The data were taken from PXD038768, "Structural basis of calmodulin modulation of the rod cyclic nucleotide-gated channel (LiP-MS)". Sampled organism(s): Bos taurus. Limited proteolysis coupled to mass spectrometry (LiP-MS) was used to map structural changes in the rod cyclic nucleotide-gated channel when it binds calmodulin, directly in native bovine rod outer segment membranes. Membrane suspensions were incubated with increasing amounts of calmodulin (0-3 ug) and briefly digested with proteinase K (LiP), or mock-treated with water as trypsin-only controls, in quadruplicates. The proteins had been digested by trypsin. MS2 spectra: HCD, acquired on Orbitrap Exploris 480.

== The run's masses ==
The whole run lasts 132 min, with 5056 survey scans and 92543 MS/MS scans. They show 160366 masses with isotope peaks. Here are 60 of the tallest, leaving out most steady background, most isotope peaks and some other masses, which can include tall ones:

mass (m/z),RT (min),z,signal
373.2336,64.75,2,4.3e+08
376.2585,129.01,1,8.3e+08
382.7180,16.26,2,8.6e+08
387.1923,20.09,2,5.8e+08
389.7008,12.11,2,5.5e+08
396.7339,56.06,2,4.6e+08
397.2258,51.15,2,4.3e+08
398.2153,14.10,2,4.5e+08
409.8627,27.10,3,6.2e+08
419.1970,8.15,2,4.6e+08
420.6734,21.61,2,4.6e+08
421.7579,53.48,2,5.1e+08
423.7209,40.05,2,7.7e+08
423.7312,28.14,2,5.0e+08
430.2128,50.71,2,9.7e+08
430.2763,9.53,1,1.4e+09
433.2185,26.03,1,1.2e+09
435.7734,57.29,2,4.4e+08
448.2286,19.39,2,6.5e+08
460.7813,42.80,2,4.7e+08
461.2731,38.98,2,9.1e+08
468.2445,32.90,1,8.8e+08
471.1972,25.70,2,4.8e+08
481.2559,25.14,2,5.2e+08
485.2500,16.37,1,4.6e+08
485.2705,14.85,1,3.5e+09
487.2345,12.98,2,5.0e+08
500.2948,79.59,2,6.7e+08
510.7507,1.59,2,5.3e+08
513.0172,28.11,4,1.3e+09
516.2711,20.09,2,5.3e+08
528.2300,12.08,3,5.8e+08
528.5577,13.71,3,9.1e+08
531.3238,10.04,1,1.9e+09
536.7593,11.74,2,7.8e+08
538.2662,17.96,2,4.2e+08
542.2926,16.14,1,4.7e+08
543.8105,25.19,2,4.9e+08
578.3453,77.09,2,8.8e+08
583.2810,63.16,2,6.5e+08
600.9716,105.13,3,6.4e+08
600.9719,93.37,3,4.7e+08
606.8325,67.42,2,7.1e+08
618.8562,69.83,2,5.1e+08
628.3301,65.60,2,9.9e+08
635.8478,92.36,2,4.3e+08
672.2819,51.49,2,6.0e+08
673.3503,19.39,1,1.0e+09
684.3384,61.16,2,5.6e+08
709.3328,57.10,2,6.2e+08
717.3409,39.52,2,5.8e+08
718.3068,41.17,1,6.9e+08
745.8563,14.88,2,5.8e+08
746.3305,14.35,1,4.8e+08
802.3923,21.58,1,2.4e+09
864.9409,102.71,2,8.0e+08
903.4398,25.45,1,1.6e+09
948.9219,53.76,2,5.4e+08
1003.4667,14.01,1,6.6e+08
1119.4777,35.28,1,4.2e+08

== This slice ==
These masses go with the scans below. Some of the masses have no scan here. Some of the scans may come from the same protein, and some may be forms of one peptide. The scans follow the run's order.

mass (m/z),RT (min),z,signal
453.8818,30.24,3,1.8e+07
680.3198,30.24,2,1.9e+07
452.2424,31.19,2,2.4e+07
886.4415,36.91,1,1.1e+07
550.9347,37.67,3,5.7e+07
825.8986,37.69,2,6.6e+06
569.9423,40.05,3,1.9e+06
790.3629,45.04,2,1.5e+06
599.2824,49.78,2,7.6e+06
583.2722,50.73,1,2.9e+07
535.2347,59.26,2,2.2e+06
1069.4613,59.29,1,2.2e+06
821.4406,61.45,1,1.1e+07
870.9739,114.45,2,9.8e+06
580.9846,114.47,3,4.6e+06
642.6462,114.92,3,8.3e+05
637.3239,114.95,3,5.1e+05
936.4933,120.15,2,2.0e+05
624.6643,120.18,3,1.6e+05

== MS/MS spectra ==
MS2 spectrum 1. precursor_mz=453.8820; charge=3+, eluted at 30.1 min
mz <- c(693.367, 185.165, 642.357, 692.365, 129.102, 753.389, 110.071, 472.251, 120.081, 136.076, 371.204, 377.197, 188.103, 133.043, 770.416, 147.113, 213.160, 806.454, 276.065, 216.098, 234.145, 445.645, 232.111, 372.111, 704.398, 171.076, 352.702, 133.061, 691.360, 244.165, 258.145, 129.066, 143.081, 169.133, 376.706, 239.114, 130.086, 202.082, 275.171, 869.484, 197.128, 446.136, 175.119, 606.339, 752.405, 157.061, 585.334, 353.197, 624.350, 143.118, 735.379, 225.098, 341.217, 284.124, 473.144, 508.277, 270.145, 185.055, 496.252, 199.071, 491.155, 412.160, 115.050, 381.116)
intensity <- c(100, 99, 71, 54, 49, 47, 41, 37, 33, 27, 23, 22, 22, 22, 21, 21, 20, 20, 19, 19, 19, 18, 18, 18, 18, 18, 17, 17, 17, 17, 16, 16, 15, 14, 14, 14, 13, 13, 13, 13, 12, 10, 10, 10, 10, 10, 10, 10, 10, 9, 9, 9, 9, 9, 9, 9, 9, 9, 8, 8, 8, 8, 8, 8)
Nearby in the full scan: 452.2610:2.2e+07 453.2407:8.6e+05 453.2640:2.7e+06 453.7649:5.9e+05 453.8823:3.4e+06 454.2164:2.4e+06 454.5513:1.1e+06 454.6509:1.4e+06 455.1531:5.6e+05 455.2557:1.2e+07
Interpreted peaks: 110.07 (imm(H)); 129.10 (y1-H2O); 130.09 (y1-NH3); 133.04 (imm(C(cam))); 147.11 (y1); 188.10 (a2); 199.07 (b2-NH3); 216.10 (b2); 234.15 (y2); 353.20 (y3-H2O); 371.20 (y3); 376.71 (y7-H2O++); 377.20 (y7-NH3++); 472.25 (y4); 473.14 (b4-H2O); 491.16 (b4); 585.33 (y5); 624.35 (y6-H2O); 642.36 (y6); 752.41 (y7-H2O); 753.39 (y7-NH3); 770.42 (y7); 869.48 (y8)
Proposed peptide: NTDC[+57.0215]VQGLTHSK
Estimated confidence: 0.99
Alternative assignments: nothing close
Source protein: Sodium/potassium-transporting ATPase subunit alpha (ATP1A3, A0A3Q1N346)

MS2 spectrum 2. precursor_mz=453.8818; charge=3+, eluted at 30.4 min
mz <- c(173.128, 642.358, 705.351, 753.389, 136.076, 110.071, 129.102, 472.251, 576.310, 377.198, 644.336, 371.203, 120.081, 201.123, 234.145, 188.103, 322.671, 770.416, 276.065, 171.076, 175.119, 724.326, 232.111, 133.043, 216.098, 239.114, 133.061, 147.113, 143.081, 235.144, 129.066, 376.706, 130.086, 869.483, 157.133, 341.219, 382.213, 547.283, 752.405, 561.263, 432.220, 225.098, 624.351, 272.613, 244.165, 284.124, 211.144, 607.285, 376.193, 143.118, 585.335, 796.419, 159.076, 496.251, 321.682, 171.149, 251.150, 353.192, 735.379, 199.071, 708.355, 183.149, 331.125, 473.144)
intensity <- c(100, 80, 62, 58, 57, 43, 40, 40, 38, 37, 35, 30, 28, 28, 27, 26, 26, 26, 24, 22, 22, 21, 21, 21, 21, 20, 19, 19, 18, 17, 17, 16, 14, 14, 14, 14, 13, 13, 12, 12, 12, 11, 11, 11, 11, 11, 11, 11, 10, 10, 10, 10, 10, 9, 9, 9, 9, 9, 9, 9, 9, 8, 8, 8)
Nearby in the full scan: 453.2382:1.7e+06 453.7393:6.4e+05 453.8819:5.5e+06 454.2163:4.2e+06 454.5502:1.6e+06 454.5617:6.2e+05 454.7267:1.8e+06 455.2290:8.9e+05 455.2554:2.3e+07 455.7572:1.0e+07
The same precursor as scan 1 and at about the same time. The peaks in common include scan 1's y1, y2, y3, y4, y5, y6, y7 and y8.
Interpreted peaks: 110.07 (imm(H)); 129.10 (y1-H2O); 130.09 (y1-NH3); 133.04 (imm(C(cam))); 147.11 (y1); 188.10 (a2); 199.07 (b2-NH3); 216.10 (b2); 234.15 (y2); 321.68 (y6++); 331.13 (b3); 353.19 (y3-H2O); 371.20 (y3); 376.71 (y7-H2O++); 377.20 (y7-NH3++); 472.25 (y4); 473.14 (b4-H2O); 585.34 (y5); 624.35 (y6-H2O); 642.36 (y6); 752.41 (y7-H2O); 753.39 (y7-NH3); 770.42 (y7); 869.48 (y8)
Proposed peptide: NTDC[+57.0215]VQGLTHSK
Estimated confidence: 0.99
Alternative assignments: nothing close
Source protein: Sodium/potassium-transporting ATPase subunit alpha (ATP1A3, A0A3Q1N346)

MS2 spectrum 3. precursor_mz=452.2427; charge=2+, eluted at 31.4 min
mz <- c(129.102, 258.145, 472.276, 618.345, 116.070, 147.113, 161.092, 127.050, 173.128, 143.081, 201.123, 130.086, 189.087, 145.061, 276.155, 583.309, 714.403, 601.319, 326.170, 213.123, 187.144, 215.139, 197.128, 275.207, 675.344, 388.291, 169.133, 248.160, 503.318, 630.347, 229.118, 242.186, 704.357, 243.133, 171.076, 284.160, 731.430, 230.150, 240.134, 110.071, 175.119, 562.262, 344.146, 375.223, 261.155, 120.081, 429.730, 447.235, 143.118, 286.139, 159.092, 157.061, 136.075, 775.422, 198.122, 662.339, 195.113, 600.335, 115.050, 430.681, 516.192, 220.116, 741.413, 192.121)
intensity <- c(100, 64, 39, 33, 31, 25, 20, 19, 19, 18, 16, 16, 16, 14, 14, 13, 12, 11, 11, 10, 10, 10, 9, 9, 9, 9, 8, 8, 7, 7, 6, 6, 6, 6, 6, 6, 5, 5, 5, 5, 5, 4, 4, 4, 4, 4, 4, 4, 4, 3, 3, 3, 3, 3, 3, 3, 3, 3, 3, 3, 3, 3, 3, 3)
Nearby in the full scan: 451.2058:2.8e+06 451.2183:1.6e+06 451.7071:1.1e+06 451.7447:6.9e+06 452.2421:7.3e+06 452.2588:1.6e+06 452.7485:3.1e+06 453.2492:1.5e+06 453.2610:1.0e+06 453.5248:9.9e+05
Interpreted peaks: 129.10 (y1-H2O); 130.09 (y1-NH3); 145.06 (a1); 147.11 (y1); 258.15 (a2); 275.21 (y2); 286.14 (b2); 344.15 (internal LDD); 388.29 (y3); 503.32 (y4); 516.19 (b4); 600.34 (y5-H2O); 601.32 (y5-NH3); 618.35 (y5); 714.40 (y6-NH3); 731.43 (y6)
Proposed peptide: [+57.0215]-DLDDLKK
Estimated confidence: 0.90
Alternative assignments: nothing close
Source protein: Sodium/potassium-transporting ATPase subunit alpha (ATP1A3, A0A3Q1N346)

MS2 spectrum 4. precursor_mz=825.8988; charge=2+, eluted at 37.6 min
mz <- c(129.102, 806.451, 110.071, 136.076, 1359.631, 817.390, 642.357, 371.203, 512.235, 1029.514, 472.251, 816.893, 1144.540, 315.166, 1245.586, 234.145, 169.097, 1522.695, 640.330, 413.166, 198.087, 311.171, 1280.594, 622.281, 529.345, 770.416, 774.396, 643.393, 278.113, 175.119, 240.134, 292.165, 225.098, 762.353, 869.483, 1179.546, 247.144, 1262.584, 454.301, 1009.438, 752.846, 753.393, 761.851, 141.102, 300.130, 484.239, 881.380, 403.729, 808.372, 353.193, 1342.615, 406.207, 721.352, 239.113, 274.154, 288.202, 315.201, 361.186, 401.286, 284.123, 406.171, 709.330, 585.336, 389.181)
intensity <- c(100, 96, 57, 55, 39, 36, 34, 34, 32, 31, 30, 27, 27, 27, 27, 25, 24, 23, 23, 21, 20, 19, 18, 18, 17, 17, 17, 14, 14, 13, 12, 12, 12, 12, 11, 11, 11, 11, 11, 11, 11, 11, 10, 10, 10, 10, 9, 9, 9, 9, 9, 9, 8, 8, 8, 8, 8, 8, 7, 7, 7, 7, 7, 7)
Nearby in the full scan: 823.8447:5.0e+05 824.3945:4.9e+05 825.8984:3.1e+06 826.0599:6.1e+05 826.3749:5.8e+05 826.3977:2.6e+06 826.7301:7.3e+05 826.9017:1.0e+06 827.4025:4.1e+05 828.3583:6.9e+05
Against scan 1, the neutral mass is about 291.16 Da heavier. Shared peaks include scan 1's y2, y3, y4, y5, y6, y7 and y8.
Interpreted peaks: 110.07 (imm(H)); 129.10 (y1-H2O); 136.08 (imm(Y)); 225.10 (internal HS); 234.15 (y2); 239.11 (internal TH); 274.15 (b2-H2O); 278.11 (internal YN); 292.17 (b2); 353.19 (y3-H2O); 371.20 (y3); 389.18 (b3-NH3); 406.21 (b3); 472.25 (y4); 585.34 (y5); 622.28 (b5); 642.36 (y6); 709.33 (b12++); 752.85 (b13++); 753.39 (y7-NH3); 761.85 (y13++); 762.35 (y13++ 13C); 770.42 (y7); 816.89 (parent-H2O++); 817.39 (parent-NH3++); 869.48 (y8); 881.38 (b7); 1009.44 (b8); 1029.51 (y9); 1144.54 (y10); 1179.55 (b10); 1245.59 (y11); 1262.58 (b11-H2O); 1280.59 (b11); 1342.62 (y12-NH3); 1359.63 (y12); 1522.70 (y13)
Proposed peptide: KYNTDC[+57.0215]VQGLTHSK
Estimated confidence: 0.99
Alternative assignments: nothing close
Source protein: Sodium/potassium-transporting ATPase subunit alpha (ATP1A3, A0A3Q1N346)

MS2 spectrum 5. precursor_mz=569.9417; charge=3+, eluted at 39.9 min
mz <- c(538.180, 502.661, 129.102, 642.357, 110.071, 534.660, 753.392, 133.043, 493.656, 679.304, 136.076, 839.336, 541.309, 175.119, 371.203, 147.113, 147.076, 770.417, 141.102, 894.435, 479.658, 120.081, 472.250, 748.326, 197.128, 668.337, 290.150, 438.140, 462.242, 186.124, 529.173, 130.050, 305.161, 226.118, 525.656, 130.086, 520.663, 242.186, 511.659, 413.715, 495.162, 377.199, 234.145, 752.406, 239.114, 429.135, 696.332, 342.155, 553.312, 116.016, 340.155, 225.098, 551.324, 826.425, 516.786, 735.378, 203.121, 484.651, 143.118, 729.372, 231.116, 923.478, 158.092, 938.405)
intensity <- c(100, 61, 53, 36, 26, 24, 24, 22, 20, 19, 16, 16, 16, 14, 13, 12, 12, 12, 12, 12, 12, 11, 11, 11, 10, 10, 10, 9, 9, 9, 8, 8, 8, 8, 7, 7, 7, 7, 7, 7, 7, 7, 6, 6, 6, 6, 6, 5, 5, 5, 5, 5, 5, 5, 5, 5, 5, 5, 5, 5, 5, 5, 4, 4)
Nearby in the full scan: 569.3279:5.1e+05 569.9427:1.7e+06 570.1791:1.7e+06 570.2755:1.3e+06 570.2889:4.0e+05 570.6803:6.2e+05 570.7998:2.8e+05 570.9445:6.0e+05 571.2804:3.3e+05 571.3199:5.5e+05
Interpreted peaks: 110.07 (imm(H)); 129.10 (y1-H2O); 130.09 (y1-NH3); 133.04 (imm(C(cam))); 136.08 (imm(Y)); 147.11 (y1); 186.12 (b1); 234.15 (y2); 340.16 (b5++); 371.20 (y3); 377.20 (y7-NH3++); 472.25 (y4); 642.36 (y6); 679.30 (b5); 752.41 (y7-H2O); 753.39 (y7-NH3); 770.42 (y7); 839.34 (b6); 938.41 (b7)
Proposed peptide: [+57.0215]-KYNTDC[+57.0215]VQGLTHSK
Estimated confidence: 0.35
Alternative assignments: K[+57.0215]YNTDC[+57.0215]VQGLTHSK, probability 0.25; KYNTD[+57.0215]C[+57.0215]VQGLTHSK, probability 0.15
The peaks do not settle the modification site.
Source protein: Sodium/potassium-transporting ATPase subunit alpha (ATP1A3, A0A3Q1N346), if the peptide is right

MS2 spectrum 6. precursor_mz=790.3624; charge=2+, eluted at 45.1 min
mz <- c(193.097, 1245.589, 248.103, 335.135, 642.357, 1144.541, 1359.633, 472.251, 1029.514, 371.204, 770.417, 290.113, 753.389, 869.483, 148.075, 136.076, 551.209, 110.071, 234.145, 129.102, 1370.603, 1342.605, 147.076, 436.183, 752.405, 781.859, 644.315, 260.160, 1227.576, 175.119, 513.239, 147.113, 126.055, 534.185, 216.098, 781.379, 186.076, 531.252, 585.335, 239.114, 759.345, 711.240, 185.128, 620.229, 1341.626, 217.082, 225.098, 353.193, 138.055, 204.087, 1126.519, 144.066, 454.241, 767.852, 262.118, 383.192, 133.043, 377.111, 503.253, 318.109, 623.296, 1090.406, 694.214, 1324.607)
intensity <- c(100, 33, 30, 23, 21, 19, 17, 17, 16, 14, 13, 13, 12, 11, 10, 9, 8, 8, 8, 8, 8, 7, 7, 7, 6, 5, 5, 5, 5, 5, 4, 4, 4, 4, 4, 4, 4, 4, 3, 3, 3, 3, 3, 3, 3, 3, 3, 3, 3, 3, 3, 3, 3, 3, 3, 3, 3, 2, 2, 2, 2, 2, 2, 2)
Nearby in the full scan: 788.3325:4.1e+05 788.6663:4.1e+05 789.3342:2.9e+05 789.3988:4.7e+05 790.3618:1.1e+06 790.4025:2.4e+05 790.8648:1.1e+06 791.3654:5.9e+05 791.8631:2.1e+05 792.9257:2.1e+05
Interpreted peaks: 110.07 (imm(H)); 129.10 (y1-H2O); 133.04 (imm(C(cam))); 136.08 (imm(Y)); 147.11 (y1); 193.10 (a1); 216.10 (internal NT); 217.08 (internal TD); 225.10 (internal HS); 234.15 (y2); 239.11 (internal TH); 318.11 (b2-NH3); 335.14 (b2); 353.19 (y3-H2O); 371.20 (y3); 377.11 (internal TDC[+57.0215]); 436.18 (b3); 454.24 (y4-H2O); 472.25 (y4); 534.19 (b4-NH3); 551.21 (b4); 585.34 (y5); 623.30 (y11++); 642.36 (y6); 694.21 (b5-NH3); 711.24 (b5); 752.41 (y7-H2O); 753.39 (y7-NH3); 770.42 (y7); 869.48 (y8); 1029.51 (y9); 1144.54 (y10); 1227.58 (y11-H2O); 1245.59 (y11); 1341.63 (y12-H2O); 1342.61 (y12-NH3); 1359.63 (y12)
Proposed peptide: [+57.0215]-YNTDC[+57.0215]VQGLTHSK
Estimated confidence: 0.40
Alternative assignments: nothing close
Source protein: Sodium/potassium-transporting ATPase subunit alpha (ATP1A3, A0A3Q1N346), if the peptide is right

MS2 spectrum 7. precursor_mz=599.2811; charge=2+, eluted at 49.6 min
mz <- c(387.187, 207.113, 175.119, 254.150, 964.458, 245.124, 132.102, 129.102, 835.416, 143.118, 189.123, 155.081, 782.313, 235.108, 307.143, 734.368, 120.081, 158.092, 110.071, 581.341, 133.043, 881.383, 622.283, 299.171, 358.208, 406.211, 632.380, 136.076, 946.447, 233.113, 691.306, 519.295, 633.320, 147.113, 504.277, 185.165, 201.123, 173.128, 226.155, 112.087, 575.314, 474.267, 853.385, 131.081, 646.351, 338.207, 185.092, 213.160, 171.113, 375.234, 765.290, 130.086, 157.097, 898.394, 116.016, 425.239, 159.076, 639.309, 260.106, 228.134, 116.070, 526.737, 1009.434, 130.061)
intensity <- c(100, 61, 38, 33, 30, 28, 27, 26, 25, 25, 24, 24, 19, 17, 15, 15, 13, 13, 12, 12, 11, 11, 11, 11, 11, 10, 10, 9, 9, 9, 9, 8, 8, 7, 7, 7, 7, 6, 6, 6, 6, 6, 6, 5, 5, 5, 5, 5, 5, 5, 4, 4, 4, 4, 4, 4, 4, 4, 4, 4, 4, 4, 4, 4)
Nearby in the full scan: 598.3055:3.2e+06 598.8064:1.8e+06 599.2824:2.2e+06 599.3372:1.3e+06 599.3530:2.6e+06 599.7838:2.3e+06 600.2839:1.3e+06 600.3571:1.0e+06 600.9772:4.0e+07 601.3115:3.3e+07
Against scan 4, the neutral mass is about 453.24 Da lighter. The peaks in common include that scan's b3, b5, b7 and b8. Moved by the same mass: scan 4's y5 to 132.10 (y1 here), y6 to 189.12 (y2 here), y10 to 691.31 (y6 here).
Interpreted peaks: 132.10 (y1); 133.04 (imm(C(cam))); 136.08 (imm(Y)); 171.11 (y2-H2O); 189.12 (y2); 299.17 (y3-H2O); 406.21 (b3); 622.28 (b5); 691.31 (y6); 765.29 (b6-NH3); 782.31 (b6); 853.39 (a7); 881.38 (b7); 1009.43 (b8)
Proposed peptide: KYNTDC[+57.0215]VQGL
Estimated confidence: 0.99
Alternative assignments: nothing close
Source protein: Sodium/potassium-transporting ATPase subunit alpha (ATP1A3, A0A3Q1N346)

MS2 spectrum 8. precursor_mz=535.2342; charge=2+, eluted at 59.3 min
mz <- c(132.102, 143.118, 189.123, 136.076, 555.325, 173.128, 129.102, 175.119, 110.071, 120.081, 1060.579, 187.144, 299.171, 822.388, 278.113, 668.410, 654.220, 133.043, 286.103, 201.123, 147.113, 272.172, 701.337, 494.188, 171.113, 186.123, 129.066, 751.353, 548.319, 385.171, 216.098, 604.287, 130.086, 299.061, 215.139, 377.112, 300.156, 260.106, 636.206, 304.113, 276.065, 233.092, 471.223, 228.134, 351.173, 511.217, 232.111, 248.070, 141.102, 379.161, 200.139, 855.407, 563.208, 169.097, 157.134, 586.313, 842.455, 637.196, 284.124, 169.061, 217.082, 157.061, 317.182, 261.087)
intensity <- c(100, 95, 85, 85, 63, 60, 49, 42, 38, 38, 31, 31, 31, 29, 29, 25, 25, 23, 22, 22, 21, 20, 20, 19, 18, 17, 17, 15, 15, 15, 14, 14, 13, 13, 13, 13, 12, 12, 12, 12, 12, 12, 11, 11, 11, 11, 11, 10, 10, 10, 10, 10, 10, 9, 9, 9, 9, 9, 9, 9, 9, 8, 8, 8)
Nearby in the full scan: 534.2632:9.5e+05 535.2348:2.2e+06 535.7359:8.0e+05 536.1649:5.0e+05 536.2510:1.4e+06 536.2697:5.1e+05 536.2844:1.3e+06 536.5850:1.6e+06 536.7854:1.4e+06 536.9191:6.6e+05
Against scan 7, the neutral mass is about 128.09 Da lighter. The peaks in common include scan 7's y1 and y2. Moved by the same mass: scan 7's b3 to 278.11 (b2 here), b5 to 494.19 (b4 here), b6 to 654.22 (b5 here).
Interpreted peaks: 132.10 (y1); 133.04 (imm(C(cam))); 136.08 (imm(Y)); 171.11 (y2-H2O); 189.12 (y2); 260.11 (b2-H2O); 261.09 (b2-NH3); 278.11 (b2); 299.17 (y3-H2O); 300.16 (y3-NH3); 317.18 (y3); 377.11 (internal TDC[+57.0215]); 379.16 (b3); 494.19 (b4); 636.21 (b5-H2O); 637.20 (b5-NH3); 654.22 (b5)
Proposed peptide: YNTDC[+57.0215]VQGL
Estimated confidence: 0.99
Alternative assignments: nothing close
Source protein: Sodium/potassium-transporting ATPase subunit alpha (ATP1A3, A0A3Q1N346)

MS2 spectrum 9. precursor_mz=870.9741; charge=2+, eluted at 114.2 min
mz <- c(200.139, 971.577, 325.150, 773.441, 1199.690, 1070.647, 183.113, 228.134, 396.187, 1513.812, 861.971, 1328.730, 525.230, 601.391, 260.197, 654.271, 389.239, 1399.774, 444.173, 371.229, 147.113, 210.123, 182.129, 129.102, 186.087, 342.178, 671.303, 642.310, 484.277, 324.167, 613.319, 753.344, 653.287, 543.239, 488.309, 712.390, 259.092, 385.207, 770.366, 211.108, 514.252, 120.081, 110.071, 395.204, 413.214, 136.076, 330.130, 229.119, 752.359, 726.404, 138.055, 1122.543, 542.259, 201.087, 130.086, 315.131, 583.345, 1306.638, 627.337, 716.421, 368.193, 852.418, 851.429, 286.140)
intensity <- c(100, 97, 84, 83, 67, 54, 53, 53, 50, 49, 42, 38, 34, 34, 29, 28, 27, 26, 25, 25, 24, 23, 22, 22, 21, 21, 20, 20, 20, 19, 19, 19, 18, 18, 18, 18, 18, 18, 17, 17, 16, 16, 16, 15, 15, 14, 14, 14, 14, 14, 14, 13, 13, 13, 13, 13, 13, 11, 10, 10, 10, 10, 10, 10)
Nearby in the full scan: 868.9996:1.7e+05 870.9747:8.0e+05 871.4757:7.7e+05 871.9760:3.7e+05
Interpreted peaks: 129.10 (y1-H2O); 130.09 (y1-NH3); 147.11 (y1); 186.09 (internal NA); 200.14 (a2); 201.09 (internal AE); 210.12 (b2-H2O); 211.11 (b2-NH3); 228.13 (b2); 229.12 (internal EV); 259.09 (internal EE); 260.20 (y2); 286.14 (internal GDL); 315.13 (internal NAE); 324.17 (b3-H2O); 325.15 (b3-NH3); 330.13 (internal AEE); 342.18 (b3); 371.23 (y3-H2O); 385.21 (internal VGDL); 389.24 (y3); 395.20 (b4-H2O); 396.19 (b4-NH3); 413.21 (b4); 444.17 (internal NAEE); 488.31 (y4); 525.23 (b5-NH3); 542.26 (b5); 601.39 (y5); 653.29 (b6-H2O); 654.27 (b6-NH3); 671.30 (b6); 716.42 (y6); 752.36 (b7-H2O); 753.34 (b7-NH3); 770.37 (b7); 773.44 (y7); 851.43 (b8-H2O); 852.42 (b8-NH3); 861.97 (parent-H2O++); 971.58 (y9); 1070.65 (y10); 1122.54 (b11-H2O); 1199.69 (y11); 1328.73 (y12); 1399.77 (y13); 1513.81 (y14)
Proposed peptide: QVNAEEVVVGDLVEIK
Estimated confidence: 0.99
Alternative assignments: nothing close
Source protein: Sodium/potassium-transporting ATPase subunit alpha (ATP1A3, A0A3Q1N346)

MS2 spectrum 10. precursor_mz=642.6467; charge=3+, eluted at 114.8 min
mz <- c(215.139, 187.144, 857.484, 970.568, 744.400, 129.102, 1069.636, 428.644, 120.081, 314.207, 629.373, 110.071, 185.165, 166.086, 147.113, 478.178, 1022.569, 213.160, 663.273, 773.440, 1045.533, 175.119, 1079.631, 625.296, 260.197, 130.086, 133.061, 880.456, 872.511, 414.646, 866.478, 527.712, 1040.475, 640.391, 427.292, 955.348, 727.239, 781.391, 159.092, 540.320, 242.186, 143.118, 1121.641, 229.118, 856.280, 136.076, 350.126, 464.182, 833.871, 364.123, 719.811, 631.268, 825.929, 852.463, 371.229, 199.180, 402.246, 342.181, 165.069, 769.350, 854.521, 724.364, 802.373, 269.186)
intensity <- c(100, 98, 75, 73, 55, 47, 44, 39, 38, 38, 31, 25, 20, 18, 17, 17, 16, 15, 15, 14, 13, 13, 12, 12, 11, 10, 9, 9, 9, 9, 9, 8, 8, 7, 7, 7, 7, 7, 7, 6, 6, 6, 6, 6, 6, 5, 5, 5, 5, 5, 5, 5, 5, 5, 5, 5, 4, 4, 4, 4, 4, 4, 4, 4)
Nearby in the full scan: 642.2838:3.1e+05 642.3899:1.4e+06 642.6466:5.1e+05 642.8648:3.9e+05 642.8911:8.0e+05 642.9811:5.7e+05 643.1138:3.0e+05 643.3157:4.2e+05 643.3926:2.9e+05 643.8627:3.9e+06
Interpreted peaks: 129.10 (y1-H2O); 130.09 (y1-NH3); 147.11 (y1); 242.19 (y2-H2O); 260.20 (y2); 371.23 (y3-H2O); 727.24 (b6); 773.44 (y7); 825.93 (y15++); 856.28 (b7); 872.51 (y8); 955.35 (b8)
Proposed peptide: M[+15.9949]QVNAEEVVVGDLVEIK with a potassium ion in place of a proton (+37.956 Da) (unlocalised)
Estimated confidence: 0.40
Alternative assignments: nothing close
Source protein: Sodium/potassium-transporting ATPase subunit alpha (ATP1A3, A0A3Q1N346), if the peptide is right

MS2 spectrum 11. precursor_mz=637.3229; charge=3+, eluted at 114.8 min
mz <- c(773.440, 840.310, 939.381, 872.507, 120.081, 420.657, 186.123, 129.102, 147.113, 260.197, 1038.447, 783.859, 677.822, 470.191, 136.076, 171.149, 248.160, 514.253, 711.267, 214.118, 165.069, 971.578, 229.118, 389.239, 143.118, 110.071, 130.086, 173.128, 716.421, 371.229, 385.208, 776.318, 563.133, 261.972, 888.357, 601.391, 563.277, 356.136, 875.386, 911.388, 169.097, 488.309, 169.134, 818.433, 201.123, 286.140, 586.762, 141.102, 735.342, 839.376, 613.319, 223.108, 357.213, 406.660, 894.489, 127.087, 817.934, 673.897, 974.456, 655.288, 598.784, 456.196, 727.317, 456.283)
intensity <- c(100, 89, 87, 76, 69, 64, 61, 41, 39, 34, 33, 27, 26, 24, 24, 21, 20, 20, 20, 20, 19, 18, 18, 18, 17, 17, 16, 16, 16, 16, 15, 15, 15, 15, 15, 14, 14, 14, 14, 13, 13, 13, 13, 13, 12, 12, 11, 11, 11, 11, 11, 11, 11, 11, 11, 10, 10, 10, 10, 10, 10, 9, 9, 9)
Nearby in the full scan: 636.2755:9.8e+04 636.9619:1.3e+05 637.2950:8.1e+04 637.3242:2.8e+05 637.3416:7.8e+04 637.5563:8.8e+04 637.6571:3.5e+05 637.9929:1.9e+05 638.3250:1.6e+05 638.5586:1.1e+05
Compared with scan 9, this peptide measures about 169.01 Da heavier. The peaks in common include scan 9's y1, y2, y3, y4, y5, y6, y7 and y9. Shifted by that mass: scan 9's b5 to 711.27 (b6 here), b6 to 840.31 (b7 here), b7 to 939.38 (b8 here).
Interpreted peaks: 129.10 (y1-H2O); 130.09 (y1-NH3); 147.11 (y1); 186.12 (internal VN-CO); 201.12 (internal EV-CO); 214.12 (internal VN); 229.12 (internal EV); 260.20 (y2); 286.14 (internal GDL); 371.23 (y3-H2O); 385.21 (internal VGDL); 389.24 (y3); 488.31 (y4); 601.39 (y5); 711.27 (b6); 716.42 (y6); 773.44 (y7); 776.32 (b7-CH4SO); 817.93 (y15++); 818.43 (y15++ 13C); 840.31 (b7); 872.51 (y8); 875.39 (b8-CH4SO); 911.39 (a8); 939.38 (b8); 971.58 (y9); 974.46 (b9-CH4SO); 1038.45 (b9)
Proposed peptide: M[+15.9949]QVNAEEVVVGDLVEIK and a sodium ion in place of a proton (+21.982 Da), position not fixed by the fragments
Estimated confidence: 0.90
Alternative assignments: nothing close
Source protein: Sodium/potassium-transporting ATPase subunit alpha (ATP1A3, A0A3Q1N346)

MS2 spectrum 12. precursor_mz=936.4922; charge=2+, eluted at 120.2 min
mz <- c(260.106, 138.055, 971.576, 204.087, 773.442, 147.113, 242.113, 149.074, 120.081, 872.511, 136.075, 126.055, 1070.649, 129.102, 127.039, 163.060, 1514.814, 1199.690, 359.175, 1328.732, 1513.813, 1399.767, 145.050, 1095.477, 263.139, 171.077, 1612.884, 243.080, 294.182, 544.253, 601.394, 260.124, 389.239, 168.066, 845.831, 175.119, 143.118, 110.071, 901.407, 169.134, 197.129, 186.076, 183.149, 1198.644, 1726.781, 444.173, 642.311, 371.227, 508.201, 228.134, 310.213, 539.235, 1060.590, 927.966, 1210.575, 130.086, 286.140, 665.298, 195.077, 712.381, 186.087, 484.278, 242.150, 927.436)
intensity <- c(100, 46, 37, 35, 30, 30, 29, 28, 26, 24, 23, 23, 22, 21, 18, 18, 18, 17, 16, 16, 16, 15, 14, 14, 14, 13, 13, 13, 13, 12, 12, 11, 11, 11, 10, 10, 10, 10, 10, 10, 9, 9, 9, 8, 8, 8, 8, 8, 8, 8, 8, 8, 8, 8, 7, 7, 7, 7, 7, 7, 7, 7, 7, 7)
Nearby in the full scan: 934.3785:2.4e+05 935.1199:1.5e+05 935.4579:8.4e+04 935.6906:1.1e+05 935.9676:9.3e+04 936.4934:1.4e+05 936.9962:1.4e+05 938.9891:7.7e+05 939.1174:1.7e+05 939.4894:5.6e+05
Against scan 9, the neutral mass is about 131.04 Da heavier. The peaks in common include that scan's y5, y7, y9, y10, y11, y12, y13 and y14. Shifted by that mass: that scan's b2 to 359.18 (b3 here), b4 to 544.25 (b5 here), b7 to 901.41 (b8 here).
Interpreted peaks: 129.10 (y1-H2O); 130.09 (y1-NH3); 147.11 (y1); 186.09 (internal NA); 228.13 (internal QV); 243.08 (b2-NH3); 260.11 (b2); 286.14 (internal GDL); 359.18 (b3); 371.23 (y3-H2O); 389.24 (y3); 444.17 (internal NAEE); 544.25 (b5); 601.39 (y5); 773.44 (y7); 872.51 (y8); 901.41 (b8); 971.58 (y9); 1070.65 (y10); 1199.69 (y11); 1328.73 (y12); 1399.77 (y13); 1513.81 (y14); 1514.81 (y14 13C); 1612.88 (y15)
Proposed peptide: MQVNAEEVVVGDLVEIK
Estimated confidence: 0.99
Alternative assignments: nothing close
Source protein: Sodium/potassium-transporting ATPase subunit alpha (ATP1A3, A0A3Q1N346)

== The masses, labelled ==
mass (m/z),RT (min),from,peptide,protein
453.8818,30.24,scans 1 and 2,NTDC[+57.0215]VQGLTHSK,ATP1A3
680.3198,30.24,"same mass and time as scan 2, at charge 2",NTDC[+57.0215]VQGLTHSK,ATP1A3
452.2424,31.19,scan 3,[+57.0215]-DLDDLKK,ATP1A3
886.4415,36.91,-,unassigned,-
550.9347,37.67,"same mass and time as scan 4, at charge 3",KYNTDC[+57.0215]VQGLTHSK,ATP1A3
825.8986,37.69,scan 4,KYNTDC[+57.0215]VQGLTHSK,ATP1A3
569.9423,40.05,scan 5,[+57.0215]-KYNTDC[+57.0215]VQGLTHSK (only a guess),"ATP1A3, if the peptide is right"
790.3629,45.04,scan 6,[+57.0215]-YNTDC[+57.0215]VQGLTHSK (only a guess),"ATP1A3, if the peptide is right"
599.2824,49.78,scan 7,KYNTDC[+57.0215]VQGL,ATP1A3
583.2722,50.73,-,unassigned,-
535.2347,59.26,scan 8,YNTDC[+57.0215]VQGL,ATP1A3
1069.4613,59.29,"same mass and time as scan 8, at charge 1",YNTDC[+57.0215]VQGL,ATP1A3
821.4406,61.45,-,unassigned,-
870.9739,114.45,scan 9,QVNAEEVVVGDLVEIK,ATP1A3
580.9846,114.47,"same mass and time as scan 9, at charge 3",QVNAEEVVVGDLVEIK,ATP1A3
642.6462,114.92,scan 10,M[+15.9949]QVNAEEVVVGDLVEIK with a potassium ion in place of a proton (+37.956 Da) (unlocalised) (only a guess),"ATP1A3, if the peptide is right"
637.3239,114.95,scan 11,"M[+15.9949]QVNAEEVVVGDLVEIK, carrying a sodium ion in place of a proton (+21.982 Da) at an undetermined site",ATP1A3
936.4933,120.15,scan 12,MQVNAEEVVVGDLVEIK,ATP1A3
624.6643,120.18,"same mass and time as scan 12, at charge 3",MQVNAEEVVVGDLVEIK,ATP1A3

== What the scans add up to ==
- Scans 1, 2, 3, 4, 7, 8, 9, 11 and 12: 7 peptides of Sodium/potassium-transporting ATPase subunit alpha (ATP1A3, A0A3Q1N346). These scans cover residues 22-28, 45-58 and 169-185 of its 1014 residues. Scans 5, 6 and 10 may belong here too.